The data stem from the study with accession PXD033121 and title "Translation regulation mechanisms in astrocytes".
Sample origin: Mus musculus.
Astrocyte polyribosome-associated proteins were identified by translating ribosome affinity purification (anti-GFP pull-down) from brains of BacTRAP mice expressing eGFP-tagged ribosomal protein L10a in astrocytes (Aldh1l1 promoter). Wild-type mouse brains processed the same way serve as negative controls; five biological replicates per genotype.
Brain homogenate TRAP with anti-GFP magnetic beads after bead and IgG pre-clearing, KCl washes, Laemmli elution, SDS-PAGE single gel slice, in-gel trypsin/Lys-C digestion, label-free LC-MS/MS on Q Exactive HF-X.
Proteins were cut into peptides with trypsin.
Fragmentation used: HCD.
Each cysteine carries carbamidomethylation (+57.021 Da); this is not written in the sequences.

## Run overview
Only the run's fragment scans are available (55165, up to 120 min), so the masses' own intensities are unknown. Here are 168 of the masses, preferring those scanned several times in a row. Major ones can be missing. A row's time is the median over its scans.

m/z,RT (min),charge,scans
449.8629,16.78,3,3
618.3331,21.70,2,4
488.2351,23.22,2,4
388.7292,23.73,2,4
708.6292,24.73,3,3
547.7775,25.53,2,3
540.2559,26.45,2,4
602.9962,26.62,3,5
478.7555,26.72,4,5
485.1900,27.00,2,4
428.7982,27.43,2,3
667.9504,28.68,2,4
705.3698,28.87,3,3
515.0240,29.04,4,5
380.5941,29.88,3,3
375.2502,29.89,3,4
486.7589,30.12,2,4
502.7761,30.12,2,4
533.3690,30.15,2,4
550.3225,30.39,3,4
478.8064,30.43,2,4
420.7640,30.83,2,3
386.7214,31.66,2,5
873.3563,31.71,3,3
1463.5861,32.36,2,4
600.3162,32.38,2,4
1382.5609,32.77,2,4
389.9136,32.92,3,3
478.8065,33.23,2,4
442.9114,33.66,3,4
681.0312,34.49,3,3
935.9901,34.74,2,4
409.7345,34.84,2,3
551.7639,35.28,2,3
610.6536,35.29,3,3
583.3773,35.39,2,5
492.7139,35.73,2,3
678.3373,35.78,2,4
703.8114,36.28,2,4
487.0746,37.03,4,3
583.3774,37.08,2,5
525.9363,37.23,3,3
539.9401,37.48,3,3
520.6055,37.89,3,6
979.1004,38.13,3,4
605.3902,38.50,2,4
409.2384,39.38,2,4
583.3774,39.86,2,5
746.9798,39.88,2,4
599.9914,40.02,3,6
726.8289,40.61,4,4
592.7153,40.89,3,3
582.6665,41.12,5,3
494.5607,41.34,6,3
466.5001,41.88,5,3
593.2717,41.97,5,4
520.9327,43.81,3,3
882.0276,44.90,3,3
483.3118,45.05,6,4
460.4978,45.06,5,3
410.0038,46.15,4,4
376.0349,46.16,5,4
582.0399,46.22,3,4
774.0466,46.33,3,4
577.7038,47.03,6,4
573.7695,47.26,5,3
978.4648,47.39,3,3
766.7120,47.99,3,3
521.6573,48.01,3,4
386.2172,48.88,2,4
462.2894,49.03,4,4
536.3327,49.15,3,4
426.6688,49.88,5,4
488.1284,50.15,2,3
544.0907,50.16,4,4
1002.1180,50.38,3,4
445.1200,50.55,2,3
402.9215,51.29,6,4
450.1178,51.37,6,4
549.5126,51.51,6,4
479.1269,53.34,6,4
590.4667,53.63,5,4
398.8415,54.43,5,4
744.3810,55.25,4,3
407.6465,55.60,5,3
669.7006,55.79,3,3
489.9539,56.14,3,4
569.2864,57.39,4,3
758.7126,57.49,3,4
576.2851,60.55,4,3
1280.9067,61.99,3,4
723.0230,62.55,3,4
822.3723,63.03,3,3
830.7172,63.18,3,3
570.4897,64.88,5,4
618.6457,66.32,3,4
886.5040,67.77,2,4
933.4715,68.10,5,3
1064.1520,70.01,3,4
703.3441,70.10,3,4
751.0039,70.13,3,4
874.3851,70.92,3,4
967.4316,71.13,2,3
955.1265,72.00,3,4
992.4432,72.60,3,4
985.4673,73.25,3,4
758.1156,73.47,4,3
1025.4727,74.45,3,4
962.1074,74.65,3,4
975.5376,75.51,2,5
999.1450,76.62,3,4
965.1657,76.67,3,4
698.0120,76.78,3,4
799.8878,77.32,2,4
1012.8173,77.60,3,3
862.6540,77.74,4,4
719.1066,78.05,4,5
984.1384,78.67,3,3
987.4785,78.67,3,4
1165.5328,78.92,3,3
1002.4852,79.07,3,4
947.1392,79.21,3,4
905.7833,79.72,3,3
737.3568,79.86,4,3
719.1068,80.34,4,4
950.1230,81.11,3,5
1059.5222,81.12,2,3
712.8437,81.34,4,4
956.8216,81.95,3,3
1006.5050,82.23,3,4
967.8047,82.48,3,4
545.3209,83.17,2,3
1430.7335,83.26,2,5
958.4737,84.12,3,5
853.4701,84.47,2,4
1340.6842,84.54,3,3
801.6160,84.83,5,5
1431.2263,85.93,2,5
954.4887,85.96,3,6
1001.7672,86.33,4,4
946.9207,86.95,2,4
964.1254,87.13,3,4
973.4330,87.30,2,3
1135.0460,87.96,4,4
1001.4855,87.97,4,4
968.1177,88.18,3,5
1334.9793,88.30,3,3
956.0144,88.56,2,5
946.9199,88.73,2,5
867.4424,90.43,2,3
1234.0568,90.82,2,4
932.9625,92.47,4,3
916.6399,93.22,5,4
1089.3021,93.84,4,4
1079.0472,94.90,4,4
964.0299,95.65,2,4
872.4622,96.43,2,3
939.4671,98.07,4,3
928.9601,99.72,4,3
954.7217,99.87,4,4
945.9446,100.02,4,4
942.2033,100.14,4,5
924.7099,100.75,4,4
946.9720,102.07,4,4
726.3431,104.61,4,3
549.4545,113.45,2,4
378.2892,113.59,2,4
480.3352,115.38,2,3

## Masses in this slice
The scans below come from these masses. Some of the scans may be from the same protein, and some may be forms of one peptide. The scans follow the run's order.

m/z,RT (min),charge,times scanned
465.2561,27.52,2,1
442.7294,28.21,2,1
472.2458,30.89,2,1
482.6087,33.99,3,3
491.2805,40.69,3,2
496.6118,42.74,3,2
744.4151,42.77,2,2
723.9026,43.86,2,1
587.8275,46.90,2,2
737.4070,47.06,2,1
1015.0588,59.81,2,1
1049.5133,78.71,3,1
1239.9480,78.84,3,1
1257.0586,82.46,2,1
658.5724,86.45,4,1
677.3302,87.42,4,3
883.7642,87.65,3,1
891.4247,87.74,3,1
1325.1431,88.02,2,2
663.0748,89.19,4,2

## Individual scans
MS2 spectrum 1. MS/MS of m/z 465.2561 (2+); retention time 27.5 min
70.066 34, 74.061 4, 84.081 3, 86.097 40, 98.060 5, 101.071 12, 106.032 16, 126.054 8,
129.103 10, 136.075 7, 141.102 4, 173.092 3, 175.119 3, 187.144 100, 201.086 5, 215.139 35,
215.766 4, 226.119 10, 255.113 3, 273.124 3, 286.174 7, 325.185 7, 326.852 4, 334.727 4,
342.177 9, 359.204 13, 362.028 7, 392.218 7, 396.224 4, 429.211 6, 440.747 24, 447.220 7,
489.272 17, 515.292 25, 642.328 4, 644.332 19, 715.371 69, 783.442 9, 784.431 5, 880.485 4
Peaks accounted for: y1 +R = 175.119, y3 +PS = 359.204, y5 +GV = 515.292, y6 +E = 644.332, y7 +A = 715.371, b2 +TL = 215.139, b3 +A = 286.174, y3-NH3 = 342.177, a1 = 74.061, a2 = 187.144, int AE-CO = 173.092, int AE = 201.086, Imm-P = 70.066, Imm-L/I = 86.097
Rank 1: TLAEGVPSR
Probability: 99%

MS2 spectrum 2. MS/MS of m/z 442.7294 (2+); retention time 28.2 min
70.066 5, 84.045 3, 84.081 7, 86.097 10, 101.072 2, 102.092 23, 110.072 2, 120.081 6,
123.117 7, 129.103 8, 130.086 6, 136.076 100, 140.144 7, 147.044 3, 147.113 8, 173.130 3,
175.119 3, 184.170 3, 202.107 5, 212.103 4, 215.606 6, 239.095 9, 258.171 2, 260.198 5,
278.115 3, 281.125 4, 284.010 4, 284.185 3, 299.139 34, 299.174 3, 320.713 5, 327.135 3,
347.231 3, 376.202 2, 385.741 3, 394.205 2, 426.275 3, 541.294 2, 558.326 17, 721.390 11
Peaks accounted for: y1 +K = 147.113, y2 +L = 260.198, y3 +S = 347.231, y5 +NP = 558.326, y6 +Y = 721.390, b2 +YY = 327.135, y1-H2O = 129.103, y1-NH3 = 130.086, y4-H2O = 426.275, y5-NH3 = 541.294, a2 = 299.139, int NP = 212.103, int YN = 278.115, Imm-P = 70.066, Imm-K-NH3 = 84.081, Imm-L/I = 86.097, Imm-Y = 136.076
Rank 1: YYNPSLK
Probability: 95%

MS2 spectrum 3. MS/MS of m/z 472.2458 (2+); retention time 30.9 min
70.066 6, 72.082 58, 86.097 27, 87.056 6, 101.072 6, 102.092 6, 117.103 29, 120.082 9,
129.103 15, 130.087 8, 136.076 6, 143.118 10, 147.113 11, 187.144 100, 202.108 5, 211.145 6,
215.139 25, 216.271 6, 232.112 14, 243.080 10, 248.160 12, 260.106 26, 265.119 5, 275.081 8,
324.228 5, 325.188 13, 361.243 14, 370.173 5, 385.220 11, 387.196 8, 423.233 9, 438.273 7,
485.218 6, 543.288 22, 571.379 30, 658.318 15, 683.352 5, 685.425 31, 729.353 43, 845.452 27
Peaks accounted for: y3 +PS[Formyl]R = 387.196, y5 +GV = 543.288, y6 +D = 658.318, y7 +A = 729.353, b2 +TL = 215.139, y3-NH3 = 370.173, a2 = 187.144, Imm-P = 70.066, Imm-V = 72.082, Imm-L/I = 86.097
Rank 1: TLADGVPS[Formyl]R
Probability: 85%

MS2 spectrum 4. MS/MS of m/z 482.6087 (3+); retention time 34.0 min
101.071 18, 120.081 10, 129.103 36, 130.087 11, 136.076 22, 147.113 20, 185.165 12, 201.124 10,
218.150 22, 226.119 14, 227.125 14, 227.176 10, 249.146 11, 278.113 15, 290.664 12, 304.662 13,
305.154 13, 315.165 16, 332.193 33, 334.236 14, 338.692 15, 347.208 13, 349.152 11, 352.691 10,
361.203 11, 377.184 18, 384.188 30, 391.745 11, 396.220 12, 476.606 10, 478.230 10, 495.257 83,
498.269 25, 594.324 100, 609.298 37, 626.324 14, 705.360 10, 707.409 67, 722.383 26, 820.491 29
Peaks accounted for: y1 +K = 147.113, y2 +A = 218.150, y3 +N = 332.193, y4 +Y = 495.257, y5 +V = 594.324, y6 +L = 707.409, y7 +L = 820.491, b5 = 498.269, b6 +Q = 626.324, y1-H2O = 129.103, y1-NH3 = 130.087, y2-NH3 = 201.124, y3-NH3 = 315.165, y4-NH3 = 478.230, b4-NH3 = 384.188, b6-NH3 = 609.298, b6-H2O²⁺ = 304.662, b6-NH3²⁺ = 305.154, b7-NH3 = 722.383, b7-H2O²⁺ = 361.203, a1 = 101.071, prec-H2O³⁺ = 476.606, int PQ = 226.119, int LL = 227.176, int YN = 278.113, int YNA = 349.152, int VYN = 377.184, Imm-Y = 136.076
Rank 1: QGKSPQLLVYNAK
Probability: 99%

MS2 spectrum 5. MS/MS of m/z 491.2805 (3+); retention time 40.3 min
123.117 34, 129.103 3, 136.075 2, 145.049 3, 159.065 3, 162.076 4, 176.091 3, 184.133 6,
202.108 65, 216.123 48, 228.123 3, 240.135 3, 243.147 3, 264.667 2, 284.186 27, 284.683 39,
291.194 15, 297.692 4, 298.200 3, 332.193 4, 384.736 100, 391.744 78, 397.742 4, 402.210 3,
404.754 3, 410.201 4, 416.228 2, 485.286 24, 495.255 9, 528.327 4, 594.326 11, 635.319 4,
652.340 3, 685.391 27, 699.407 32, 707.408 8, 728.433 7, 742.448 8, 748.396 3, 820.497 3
Peaks accounted for: y3 +NAK = 332.193, y4 +Y = 495.255, y5 +V = 594.326, y6 +L = 707.408, y7 +L = 820.497, b6 = 652.340, y1-H2O = 129.103, b4-NH3 = 410.201, b6-NH3 = 635.319, b7-NH3 = 748.396, Imm-Y = 136.075
Rank 1: [Delta:H(2)C(2)]-QGKSPQLLVYNAK
Probability: 35%

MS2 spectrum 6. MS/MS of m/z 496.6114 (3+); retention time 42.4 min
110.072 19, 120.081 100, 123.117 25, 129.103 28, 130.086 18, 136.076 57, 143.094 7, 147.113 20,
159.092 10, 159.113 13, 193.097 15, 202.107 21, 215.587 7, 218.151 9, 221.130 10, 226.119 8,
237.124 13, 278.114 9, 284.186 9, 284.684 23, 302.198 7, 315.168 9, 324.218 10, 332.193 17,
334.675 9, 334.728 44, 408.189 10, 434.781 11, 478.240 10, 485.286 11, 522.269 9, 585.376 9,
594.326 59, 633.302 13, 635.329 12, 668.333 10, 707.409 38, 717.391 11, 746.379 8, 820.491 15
Against scan 4, this peptide measures about 42.01 Da heavier. Shared peaks include that scan's y1, y2, y3, y5, y6 and y7. Moved by the same mass: that scan's b6 to 668.333.
Peaks accounted for: y1 +K = 147.113, y2 +A = 218.151, y3 +N = 332.193, y5 +VY = 594.326, y6 +L = 707.409, y7 +L = 820.491, b6 = 668.333, b6²⁺ = 334.675, y1-H2O = 129.103, y1-NH3 = 130.086, y3-NH3 = 315.168, b5-H2O = 522.269, Imm-Y = 136.076
Rank 1: [Acetyl]-QGKSPQLLVYNAK
Probability: 85%

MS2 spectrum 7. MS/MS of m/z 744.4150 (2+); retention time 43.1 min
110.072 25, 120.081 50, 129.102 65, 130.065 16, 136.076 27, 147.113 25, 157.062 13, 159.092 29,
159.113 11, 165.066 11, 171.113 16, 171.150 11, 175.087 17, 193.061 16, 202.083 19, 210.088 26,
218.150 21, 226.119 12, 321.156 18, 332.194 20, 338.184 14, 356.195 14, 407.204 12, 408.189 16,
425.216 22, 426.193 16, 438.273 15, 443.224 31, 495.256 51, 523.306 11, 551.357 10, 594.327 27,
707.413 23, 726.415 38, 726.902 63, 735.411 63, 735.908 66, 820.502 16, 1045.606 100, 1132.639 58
Same neutral mass as scan 6, in a different charge state. Recurring here: that scan's y1, y2, y3, y5, y6 and y7.
Peaks accounted for: y1 +K = 147.113, y2 +A = 218.150, y3 +N = 332.194, y4 +Y = 495.256, y5 +V = 594.327, y6 +L = 707.413, y7 +L = 820.502, y9 +PQ = 1045.606, y9²⁺ = 523.306, y10 +S = 1132.639, b3 +[Acetyl]-QGK = 356.195, b4 +S = 443.224, y1-H2O = 129.102, b2-H2O = 210.088, b3-H2O = 338.184, b4-H2O = 425.216, prec-H2O²⁺ = 735.411, prec-NH3²⁺ = 735.908, int PQ = 226.119, int PQLLV = 551.357, Imm-Y = 136.076
Rank 1: [Acetyl]-QGKSPQLLVYNAK
Probability: 75%

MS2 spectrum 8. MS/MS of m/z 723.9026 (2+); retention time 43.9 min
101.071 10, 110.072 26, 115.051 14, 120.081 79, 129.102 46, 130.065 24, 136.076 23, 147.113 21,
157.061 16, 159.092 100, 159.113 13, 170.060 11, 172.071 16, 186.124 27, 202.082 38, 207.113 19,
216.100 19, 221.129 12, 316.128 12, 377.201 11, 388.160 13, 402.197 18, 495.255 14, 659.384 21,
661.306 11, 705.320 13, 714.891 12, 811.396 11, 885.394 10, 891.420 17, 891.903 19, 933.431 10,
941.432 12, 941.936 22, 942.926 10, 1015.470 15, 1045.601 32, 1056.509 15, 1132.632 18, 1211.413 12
Peaks accounted for: y1 +K = 147.113, y4 +YNA = 495.255, y9 = 1045.601, y10 +S = 1132.632, y12²⁺ +GK = 659.384, b4 = 402.197, y1-H2O = 129.102, prec-H2O²⁺ = 714.891, Imm-Q = 101.071, Imm-Y = 136.076
Rank 1: Q[Deamidated]GKSPQLLVYNAK
Probability: 75%

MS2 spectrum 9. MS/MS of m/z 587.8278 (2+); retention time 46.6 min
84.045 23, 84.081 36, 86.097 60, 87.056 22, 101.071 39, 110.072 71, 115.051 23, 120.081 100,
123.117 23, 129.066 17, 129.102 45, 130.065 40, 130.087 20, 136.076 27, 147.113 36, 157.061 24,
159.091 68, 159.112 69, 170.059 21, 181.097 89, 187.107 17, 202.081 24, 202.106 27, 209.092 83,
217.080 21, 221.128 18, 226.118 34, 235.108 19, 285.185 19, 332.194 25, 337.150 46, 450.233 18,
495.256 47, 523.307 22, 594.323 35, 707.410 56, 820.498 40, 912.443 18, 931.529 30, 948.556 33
Against scan 6, this peptide measures about 313.17 Da lighter. Recurring here: scan 6's y1, y3, y5, y6 and y7.
Peaks accounted for: y1 +K = 147.113, y3 +NA = 332.194, y4 +Y = 495.256, y5 +V = 594.323, y6 +L = 707.410, y7 +L = 820.498, y8 +Q = 948.556, y9²⁺ +P = 523.307, y1-H2O = 129.102, y1-NH3 = 130.087, y8-NH3 = 931.529, b2-H2O = 209.092, b3-H2O = 337.150, b4-H2O = 450.233, Imm-Q-NH3 = 84.045, Imm-K-NH3 = 84.081, Imm-L/I = 86.097, Imm-N = 87.056, Imm-Q = 101.071, Imm-Y = 136.076
Rank 1: [Acetyl]-SPQLLVYNAK
Probability: 85%

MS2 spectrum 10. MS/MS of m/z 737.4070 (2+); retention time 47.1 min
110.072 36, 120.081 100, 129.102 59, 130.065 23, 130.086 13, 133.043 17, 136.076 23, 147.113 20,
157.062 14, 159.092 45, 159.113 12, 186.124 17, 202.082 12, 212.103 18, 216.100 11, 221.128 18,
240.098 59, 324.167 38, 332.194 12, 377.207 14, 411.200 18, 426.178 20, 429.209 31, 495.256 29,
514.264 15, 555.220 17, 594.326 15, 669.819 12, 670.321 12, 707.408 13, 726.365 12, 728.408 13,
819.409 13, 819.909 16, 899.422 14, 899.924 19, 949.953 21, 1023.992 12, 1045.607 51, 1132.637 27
Relative to scan 4, this peptide measures about 28.00 Da heavier. Recurring here: scan 4's y1, y3, y4, y5 and y6.
Peaks accounted for: y1 +K = 147.113, y3 +NA = 332.194, y4 +Y = 495.256, y5 +V = 594.326, y6 +L = 707.408, y9 +PQL = 1045.607, y10 +S = 1132.637, b1 +[Formyl]-Q = 157.062, b4 +GKS = 429.209, y1-H2O = 129.102, y1-NH3 = 130.086, b3-H2O = 324.167, b4-H2O = 411.200, prec-H2O²⁺ = 728.408, Imm-Y = 136.076
Rank 1: [Formyl]-QGKSPQLLVYNAK
Probability: 85%

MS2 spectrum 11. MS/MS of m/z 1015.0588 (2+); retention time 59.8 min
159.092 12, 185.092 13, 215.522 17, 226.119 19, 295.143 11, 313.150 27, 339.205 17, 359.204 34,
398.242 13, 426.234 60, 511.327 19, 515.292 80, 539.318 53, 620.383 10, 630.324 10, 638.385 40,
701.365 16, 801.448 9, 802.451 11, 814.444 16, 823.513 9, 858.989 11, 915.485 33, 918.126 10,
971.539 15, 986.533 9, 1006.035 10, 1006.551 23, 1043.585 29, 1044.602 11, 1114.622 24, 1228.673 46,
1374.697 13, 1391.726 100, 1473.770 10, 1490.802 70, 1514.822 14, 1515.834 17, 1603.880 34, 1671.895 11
Peaks accounted for: y3 +PSR = 359.204, y5 +GV = 515.292, y6 +D = 630.324, y7 +A = 701.365, y8 +L = 814.444, y10 +KT = 1043.585, y12 +NA = 1228.673, y13 +Y = 1391.726, y14 +V = 1490.802, y15 +L = 1603.880, y15²⁺ = 802.451, y16²⁺ +L = 858.989, y18²⁺ +PQ = 971.539, b2 +SP = 185.092, b3 +Q = 313.150, b4 +L = 426.234, b5 +L = 539.318, b6 +V = 638.385, b7 +Y = 801.448, b8 +N = 915.485, b9 +A = 986.533, b10 +K = 1114.622, b14 = 1514.822, y13-NH3 = 1374.697, y14-NH3 = 1473.770, b3-H2O = 295.143, b6-H2O = 620.383, a4 = 398.242, a5 = 511.327, prec-H2O²⁺ = 1006.035, prec-NH3²⁺ = 1006.551, int PQ = 226.119, int PQL = 339.205, b14 13C = 1515.834
Rank 1: SPQLLVYNAKTLADGVPSR
Probability: 99%

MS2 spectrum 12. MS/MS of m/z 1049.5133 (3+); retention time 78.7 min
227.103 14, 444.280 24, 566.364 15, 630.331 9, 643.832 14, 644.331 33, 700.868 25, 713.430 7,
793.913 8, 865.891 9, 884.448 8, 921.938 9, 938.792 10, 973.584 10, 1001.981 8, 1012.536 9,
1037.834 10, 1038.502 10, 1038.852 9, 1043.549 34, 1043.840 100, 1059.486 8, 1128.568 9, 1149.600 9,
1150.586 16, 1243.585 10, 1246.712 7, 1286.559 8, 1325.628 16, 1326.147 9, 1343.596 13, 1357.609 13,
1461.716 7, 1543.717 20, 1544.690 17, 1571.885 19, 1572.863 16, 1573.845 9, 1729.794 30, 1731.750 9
Peaks accounted for: y4 = 444.280, y7 +YYN = 884.448, y8 +K = 1012.536, y11 +N[Deamidated]DD = 1357.609, y12 +W = 1543.717, y13 +W = 1729.794, y14²⁺ +I = 921.938, b11-H2O = 1149.600, b11-NH3 = 1150.586, b12-H2O²⁺ = 643.832, b12-NH3²⁺ = 644.331, b13-NH3²⁺ = 700.868, b14-NH3²⁺ = 793.913, b17-NH3²⁺ = 1001.981, b18-NH3²⁺ = 1059.486, b22-NH3²⁺ = 1343.596, prec-NH3³⁺ = 1043.840
Rank 1: QPSGKGLEWLAHIWWN[Deamidated]DDKYYNPSLK
Probability: 45%

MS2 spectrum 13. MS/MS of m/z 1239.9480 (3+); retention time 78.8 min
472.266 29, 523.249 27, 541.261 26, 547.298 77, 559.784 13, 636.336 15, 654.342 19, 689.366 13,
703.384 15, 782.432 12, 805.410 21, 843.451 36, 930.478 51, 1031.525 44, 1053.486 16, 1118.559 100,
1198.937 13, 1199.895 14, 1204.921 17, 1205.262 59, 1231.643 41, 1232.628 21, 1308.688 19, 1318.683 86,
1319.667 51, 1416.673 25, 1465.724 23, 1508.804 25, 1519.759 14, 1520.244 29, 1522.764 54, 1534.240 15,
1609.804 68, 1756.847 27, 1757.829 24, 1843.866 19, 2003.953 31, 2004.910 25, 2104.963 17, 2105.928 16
Peaks accounted for: none
Rank 1: no reliable match

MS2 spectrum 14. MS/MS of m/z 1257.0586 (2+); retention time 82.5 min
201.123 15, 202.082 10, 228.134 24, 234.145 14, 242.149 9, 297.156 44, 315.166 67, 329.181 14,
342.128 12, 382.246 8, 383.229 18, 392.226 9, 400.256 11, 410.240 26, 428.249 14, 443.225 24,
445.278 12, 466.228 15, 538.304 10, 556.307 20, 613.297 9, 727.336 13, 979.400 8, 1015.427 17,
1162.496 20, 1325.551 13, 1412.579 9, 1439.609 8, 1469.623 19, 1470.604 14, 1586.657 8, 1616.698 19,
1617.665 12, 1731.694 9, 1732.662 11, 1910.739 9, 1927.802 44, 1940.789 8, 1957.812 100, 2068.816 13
Peaks accounted for: y9 = 1162.496, y10 +Y = 1325.551, y11 +S = 1412.579, y12 +G = 1469.623, y13 +F = 1616.698, y14 +D = 1731.694, y16 +PE = 1957.812, y16²⁺ = 979.400, b2 +IN = 228.134, b3 +S = 315.166, b4 +L = 428.249, b5 +Q = 556.307, y16-NH3 = 1940.789, y17-NH3 = 2068.816, b3-H2O = 297.156, b4-H2O = 410.240, b5-H2O = 538.304, a4 = 400.256, int SL = 201.123, int NS = 202.082, int LQ = 242.149, int SLQ = 329.181, int NSLQ = 443.225
Rank 1: INSLQPEDFGSYYCQHHYGTP
Probability: 90%

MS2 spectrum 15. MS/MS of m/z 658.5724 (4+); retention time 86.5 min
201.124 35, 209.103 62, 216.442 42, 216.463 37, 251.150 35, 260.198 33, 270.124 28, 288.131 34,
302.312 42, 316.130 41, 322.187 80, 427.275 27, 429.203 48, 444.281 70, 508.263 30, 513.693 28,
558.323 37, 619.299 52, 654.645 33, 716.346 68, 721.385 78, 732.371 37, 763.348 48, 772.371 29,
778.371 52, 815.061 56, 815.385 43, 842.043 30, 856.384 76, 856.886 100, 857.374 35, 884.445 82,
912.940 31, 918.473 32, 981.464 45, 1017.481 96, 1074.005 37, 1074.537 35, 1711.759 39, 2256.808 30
Peaks accounted for: y2 +LK = 260.198, y4 +PS = 444.281, y5 +N = 558.323, y6 +Y = 721.385, y7 +Y = 884.445, y12²⁺ = 763.348, y13 +W = 1711.759, y13²⁺ = 856.384, y14²⁺ +I = 912.940, y15²⁺ +H = 981.464, y15³⁺ = 654.645, int LAH = 322.187, int WLAH = 508.263, y13²⁺ 13C = 856.886
Rank 1: GLEWLAHIWWN[Ammonia-loss]DDKYYNPSLK
Probability: 35%

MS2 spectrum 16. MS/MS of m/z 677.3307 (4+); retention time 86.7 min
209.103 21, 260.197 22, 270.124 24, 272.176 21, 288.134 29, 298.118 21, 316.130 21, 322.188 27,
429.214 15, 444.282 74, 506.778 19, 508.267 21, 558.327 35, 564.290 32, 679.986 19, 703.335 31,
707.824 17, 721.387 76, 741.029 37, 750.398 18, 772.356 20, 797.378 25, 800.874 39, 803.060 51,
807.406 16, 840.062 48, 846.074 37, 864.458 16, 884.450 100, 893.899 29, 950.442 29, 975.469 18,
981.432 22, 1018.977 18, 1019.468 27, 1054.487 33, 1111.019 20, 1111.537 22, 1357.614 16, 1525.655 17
Peaks accounted for: none
Rank 1: no reliable match

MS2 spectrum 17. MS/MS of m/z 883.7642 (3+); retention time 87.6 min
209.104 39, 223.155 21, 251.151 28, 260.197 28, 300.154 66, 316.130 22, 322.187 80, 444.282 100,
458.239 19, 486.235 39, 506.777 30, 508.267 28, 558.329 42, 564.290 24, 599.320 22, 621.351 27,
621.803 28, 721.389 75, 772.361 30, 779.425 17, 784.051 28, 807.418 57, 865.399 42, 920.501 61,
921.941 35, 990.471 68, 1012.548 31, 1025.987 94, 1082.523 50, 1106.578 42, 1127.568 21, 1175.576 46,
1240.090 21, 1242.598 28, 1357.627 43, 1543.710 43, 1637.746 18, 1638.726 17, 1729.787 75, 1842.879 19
Relative to scan 2, this peptide measures about 1764.83 Da heavier. Shared peaks include that scan's y2, y5 and y6.
Peaks accounted for: y2 +LK = 260.197, y4 +PS = 444.282, y5 +N = 558.329, y6 +Y = 721.389, y8 +KY = 1012.548, y8²⁺ = 506.777, y9 +D = 1127.568, y9²⁺ = 564.290, y10 +D = 1242.598, y10²⁺ = 621.803, y11 +N[Deamidated] = 1357.627, y12 +W = 1543.710, y12²⁺ = 772.361, y13 +W = 1729.787, y13²⁺ = 865.399, y14 +I = 1842.879, y14²⁺ = 921.941, y15²⁺ +H = 990.471, y16²⁺ +A = 1025.987, y17²⁺ +L = 1082.523, y18²⁺ +W = 1175.576, y18³⁺ = 784.051, y19²⁺ +E = 1240.090, b3 +GLE = 300.154, b4 +W = 486.235, b5 +L = 599.320, b7 +AH = 807.418, b8 +I = 920.501, b9 +W = 1106.578, b13 = 1637.746, a4 = 458.239, a7 = 779.425, int AH = 209.104, int HI-CO = 223.155, int HI = 251.151, int EW = 316.130, int LAH = 322.187, int WLAH = 508.267
Rank 1: GLEWLAHIWWN[Deamidated]DDKYYNPSLK
Probability: 99%

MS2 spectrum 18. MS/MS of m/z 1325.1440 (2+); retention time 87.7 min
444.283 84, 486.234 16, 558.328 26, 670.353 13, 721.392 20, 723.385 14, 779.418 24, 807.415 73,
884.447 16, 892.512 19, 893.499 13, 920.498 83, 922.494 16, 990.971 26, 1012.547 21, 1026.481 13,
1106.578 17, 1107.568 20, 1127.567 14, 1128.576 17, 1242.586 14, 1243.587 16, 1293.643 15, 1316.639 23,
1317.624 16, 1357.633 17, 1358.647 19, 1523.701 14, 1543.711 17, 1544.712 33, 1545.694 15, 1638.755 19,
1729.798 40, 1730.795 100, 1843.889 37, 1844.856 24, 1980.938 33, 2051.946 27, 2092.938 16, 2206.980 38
The same neutral mass as scan 17, in a different charge state and at about the same time. The peaks in common include scan 17's y5, y6, y8, y9, y10, y11, y12 and y13.
Peaks accounted for: y4 = 444.283, y5 +N = 558.328, y6 +Y = 721.392, y7 +Y = 884.447, y8 +K = 1012.547, y9 +D = 1127.567, y10 +D = 1242.586, y11 +N[Deamidated] = 1357.633, y12 +W = 1543.711, y13 +W = 1729.798, b4 = 486.234, b6 +LA = 670.353, b7 +H = 807.415, b8 +I = 920.498, b9 +W = 1106.578, b20-NH3²⁺ = 1243.587, a7 = 779.418, prec-NH3²⁺ = 1316.639, y9 13C = 1128.576, y11 13C = 1358.647
Rank 1: GLEWLAHIWWN[Deamidated]DDKYYNPSLK
Probability: 90%

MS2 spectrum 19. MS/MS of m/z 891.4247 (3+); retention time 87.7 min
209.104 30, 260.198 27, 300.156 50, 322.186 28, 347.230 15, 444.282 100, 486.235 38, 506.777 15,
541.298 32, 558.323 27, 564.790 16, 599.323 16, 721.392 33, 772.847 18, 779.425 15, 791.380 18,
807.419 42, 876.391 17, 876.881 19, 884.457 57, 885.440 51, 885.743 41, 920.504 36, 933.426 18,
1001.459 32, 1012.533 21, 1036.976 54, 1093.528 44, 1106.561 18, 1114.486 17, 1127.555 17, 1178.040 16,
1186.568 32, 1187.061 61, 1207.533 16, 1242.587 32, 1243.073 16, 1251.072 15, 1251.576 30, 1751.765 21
Against scan 18, the neutral mass is about 22.98 Da heavier. The peaks in common include scan 18's b8, b9, y4, y5, y6, y7, y8 and y9.
Peaks accounted for: y2 +LK = 260.198, y3 +S = 347.230, y4 +P = 444.282, y5 +N = 558.323, y6 +Y = 721.392, y7 +Y = 884.457, y8 +K = 1012.533, y8²⁺ = 506.777, y9 +D = 1127.555, y13²⁺ = 876.881, y14²⁺ +I = 933.426, y18²⁺ = 1187.061, y19²⁺ +E = 1251.576, b3 +GLE = 300.156, b4 +W = 486.235, b5 +L = 599.323, b7 +AH = 807.419, b8 +I = 920.504, b9 +W = 1106.561, y5-NH3 = 541.298, y18-H2O²⁺ = 1178.040, y19-H2O²⁺ = 1242.587, y19-NH3²⁺ = 1243.073, a7 = 779.425, prec-NH3³⁺ = 885.743, int AH = 209.104, int LAH = 322.186
Rank 1: GLEWLAHIWWNDDKYYNPSLK + an aluminium ion in place of three protons (+23.958 Da) (site open)
Probability: 90%

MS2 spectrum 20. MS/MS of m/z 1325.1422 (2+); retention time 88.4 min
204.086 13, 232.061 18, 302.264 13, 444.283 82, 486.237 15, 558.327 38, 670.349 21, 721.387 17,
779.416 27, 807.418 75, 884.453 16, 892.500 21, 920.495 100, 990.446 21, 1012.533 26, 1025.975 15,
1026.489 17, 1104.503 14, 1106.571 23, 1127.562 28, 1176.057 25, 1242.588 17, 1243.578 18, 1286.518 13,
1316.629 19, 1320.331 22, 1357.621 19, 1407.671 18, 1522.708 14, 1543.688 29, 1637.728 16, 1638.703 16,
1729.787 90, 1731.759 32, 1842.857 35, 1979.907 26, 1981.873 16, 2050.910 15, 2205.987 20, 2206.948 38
The same neutral mass as scan 17, at another charge. Recurring here: that scan's y8, y9, y10, y11, y12, y13, y14 and y16²⁺.
Peaks accounted for: y4 = 444.283, y5 +N = 558.327, y6 +Y = 721.387, y7 +Y = 884.453, y8 +K = 1012.533, y9 +D = 1127.562, y10 +D = 1242.588, y11 +N[Deamidated] = 1357.621, y12 +W = 1543.688, y13 +W = 1729.787, y14 +I = 1842.857, y15 +H = 1979.907, y15²⁺ = 990.446, y16²⁺ +A = 1025.975, b4 = 486.237, b6 +LA = 670.349, b7 +H = 807.418, b8 +I = 920.495, b9 +W = 1106.571, b11 +WN[Deamidated] = 1407.671, b12 +D = 1522.708, b13 +D = 1637.728, b17 = 2205.987, b20-NH3²⁺ = 1243.578, a7 = 779.416, a8 = 892.500, prec-NH3²⁺ = 1316.629
Rank 1: GLEWLAHIWWN[Deamidated]DDKYYNPSLK
Probability: 99%

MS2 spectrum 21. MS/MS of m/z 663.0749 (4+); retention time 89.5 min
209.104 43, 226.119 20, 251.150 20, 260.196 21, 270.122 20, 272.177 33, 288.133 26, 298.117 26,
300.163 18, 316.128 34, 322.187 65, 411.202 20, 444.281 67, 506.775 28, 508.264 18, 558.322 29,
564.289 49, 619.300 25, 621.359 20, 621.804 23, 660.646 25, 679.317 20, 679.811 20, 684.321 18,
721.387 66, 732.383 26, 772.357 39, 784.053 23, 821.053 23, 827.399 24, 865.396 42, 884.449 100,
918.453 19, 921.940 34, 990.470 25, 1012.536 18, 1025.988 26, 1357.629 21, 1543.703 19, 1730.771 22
Same neutral mass as scan 17, at another charge, but 2 min later. The peaks in common include scan 17's y11, y12, y12²⁺, y13²⁺, y14²⁺, y15²⁺, y16²⁺ and y18³⁺.
Peaks accounted for: y2 +LK = 260.196, y4 +PS = 444.281, y5 +N = 558.322, y6 +Y = 721.387, y7 +Y = 884.449, y8 +K = 1012.536, y8²⁺ = 506.775, y9²⁺ +D = 564.289, y10²⁺ +D = 621.804, y11 +N[Deamidated] = 1357.629, y11²⁺ = 679.317, y12 +W = 1543.703, y12²⁺ = 772.357, y13²⁺ +W = 865.396, y14²⁺ +I = 921.940, y15²⁺ +H = 990.470, y15³⁺ = 660.646, y16²⁺ +A = 1025.988, y16³⁺ = 684.321, y18³⁺ +WL = 784.053, int AH = 209.104, int HI = 251.150, int EW-CO = 288.133, int EW-H2O = 298.117, int EW = 316.128, int LAH = 322.187, int WLAH = 508.264
Rank 1: GLEWLAHIWWN[Deamidated]DDKYYNPSLK
Probability: 99%

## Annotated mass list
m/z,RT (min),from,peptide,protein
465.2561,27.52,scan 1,TLAEGVPSR,a variant or close relative of Igk
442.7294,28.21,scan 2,YYNPSLK,Ighv8-5
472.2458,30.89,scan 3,TLADGVPS[Formyl]R,Igk
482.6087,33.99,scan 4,QGKSPQLLVYNAK,Igk
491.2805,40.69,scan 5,[Delta:H(2)C(2)]-QGKSPQLLVYNAK (only a guess),"Igk, if the peptide is right"
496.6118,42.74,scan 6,[Acetyl]-QGKSPQLLVYNAK,Igk
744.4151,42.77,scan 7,[Acetyl]-QGKSPQLLVYNAK (uncertain),"Igk, if the peptide is right"
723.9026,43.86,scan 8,Q[Deamidated]GKSPQLLVYNAK (uncertain),"Igk, if the peptide is right"
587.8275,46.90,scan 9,[Acetyl]-SPQLLVYNAK,Igk
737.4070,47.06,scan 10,[Formyl]-QGKSPQLLVYNAK,Igk
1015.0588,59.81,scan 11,SPQLLVYNAKTLADGVPSR,Igk
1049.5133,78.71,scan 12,QPSGKGLEWLAHIWWN[Deamidated]DDKYYNPSLK (only a guess),"Ighv8-5, if the peptide is right"
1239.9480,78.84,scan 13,not assigned,-
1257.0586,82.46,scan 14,INSLQPEDFGSYYCQHHYGTP,a variant or close relative of Igk
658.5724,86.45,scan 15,GLEWLAHIWWN[Ammonia-loss]DDKYYNPSLK (only a guess),"Ighv8-5, if the peptide is right"
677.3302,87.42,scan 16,not assigned,-
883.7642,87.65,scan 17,GLEWLAHIWWN[Deamidated]DDKYYNPSLK,Ighv8-5
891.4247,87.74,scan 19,"GLEWLAHIWWNDDKYYNPSLK plus an aluminium ion in place of three protons (+23.958 Da), site not determined",Ighv8-5
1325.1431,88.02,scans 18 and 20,GLEWLAHIWWN[Deamidated]DDKYYNPSLK,Ighv8-5
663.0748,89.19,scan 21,GLEWLAHIWWN[Deamidated]DDKYYNPSLK,Ighv8-5

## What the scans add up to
- Scans 1, 3, 4, 6, 9, 10, 11 and 14: 6 peptides of Igk protein (Igk, I6L978) or of its close relatives. Scans 5, 7 and 8 may belong here too.
- Scans 2, 17, 18, 19, 20 and 21: 2 peptides of Immunoglobulin heavy variable V8-5 (Ighv8-5, A0A0A6YY60). These scans cover residues 65-85 of its 119 residues. Scans 12 and 15 may belong here too.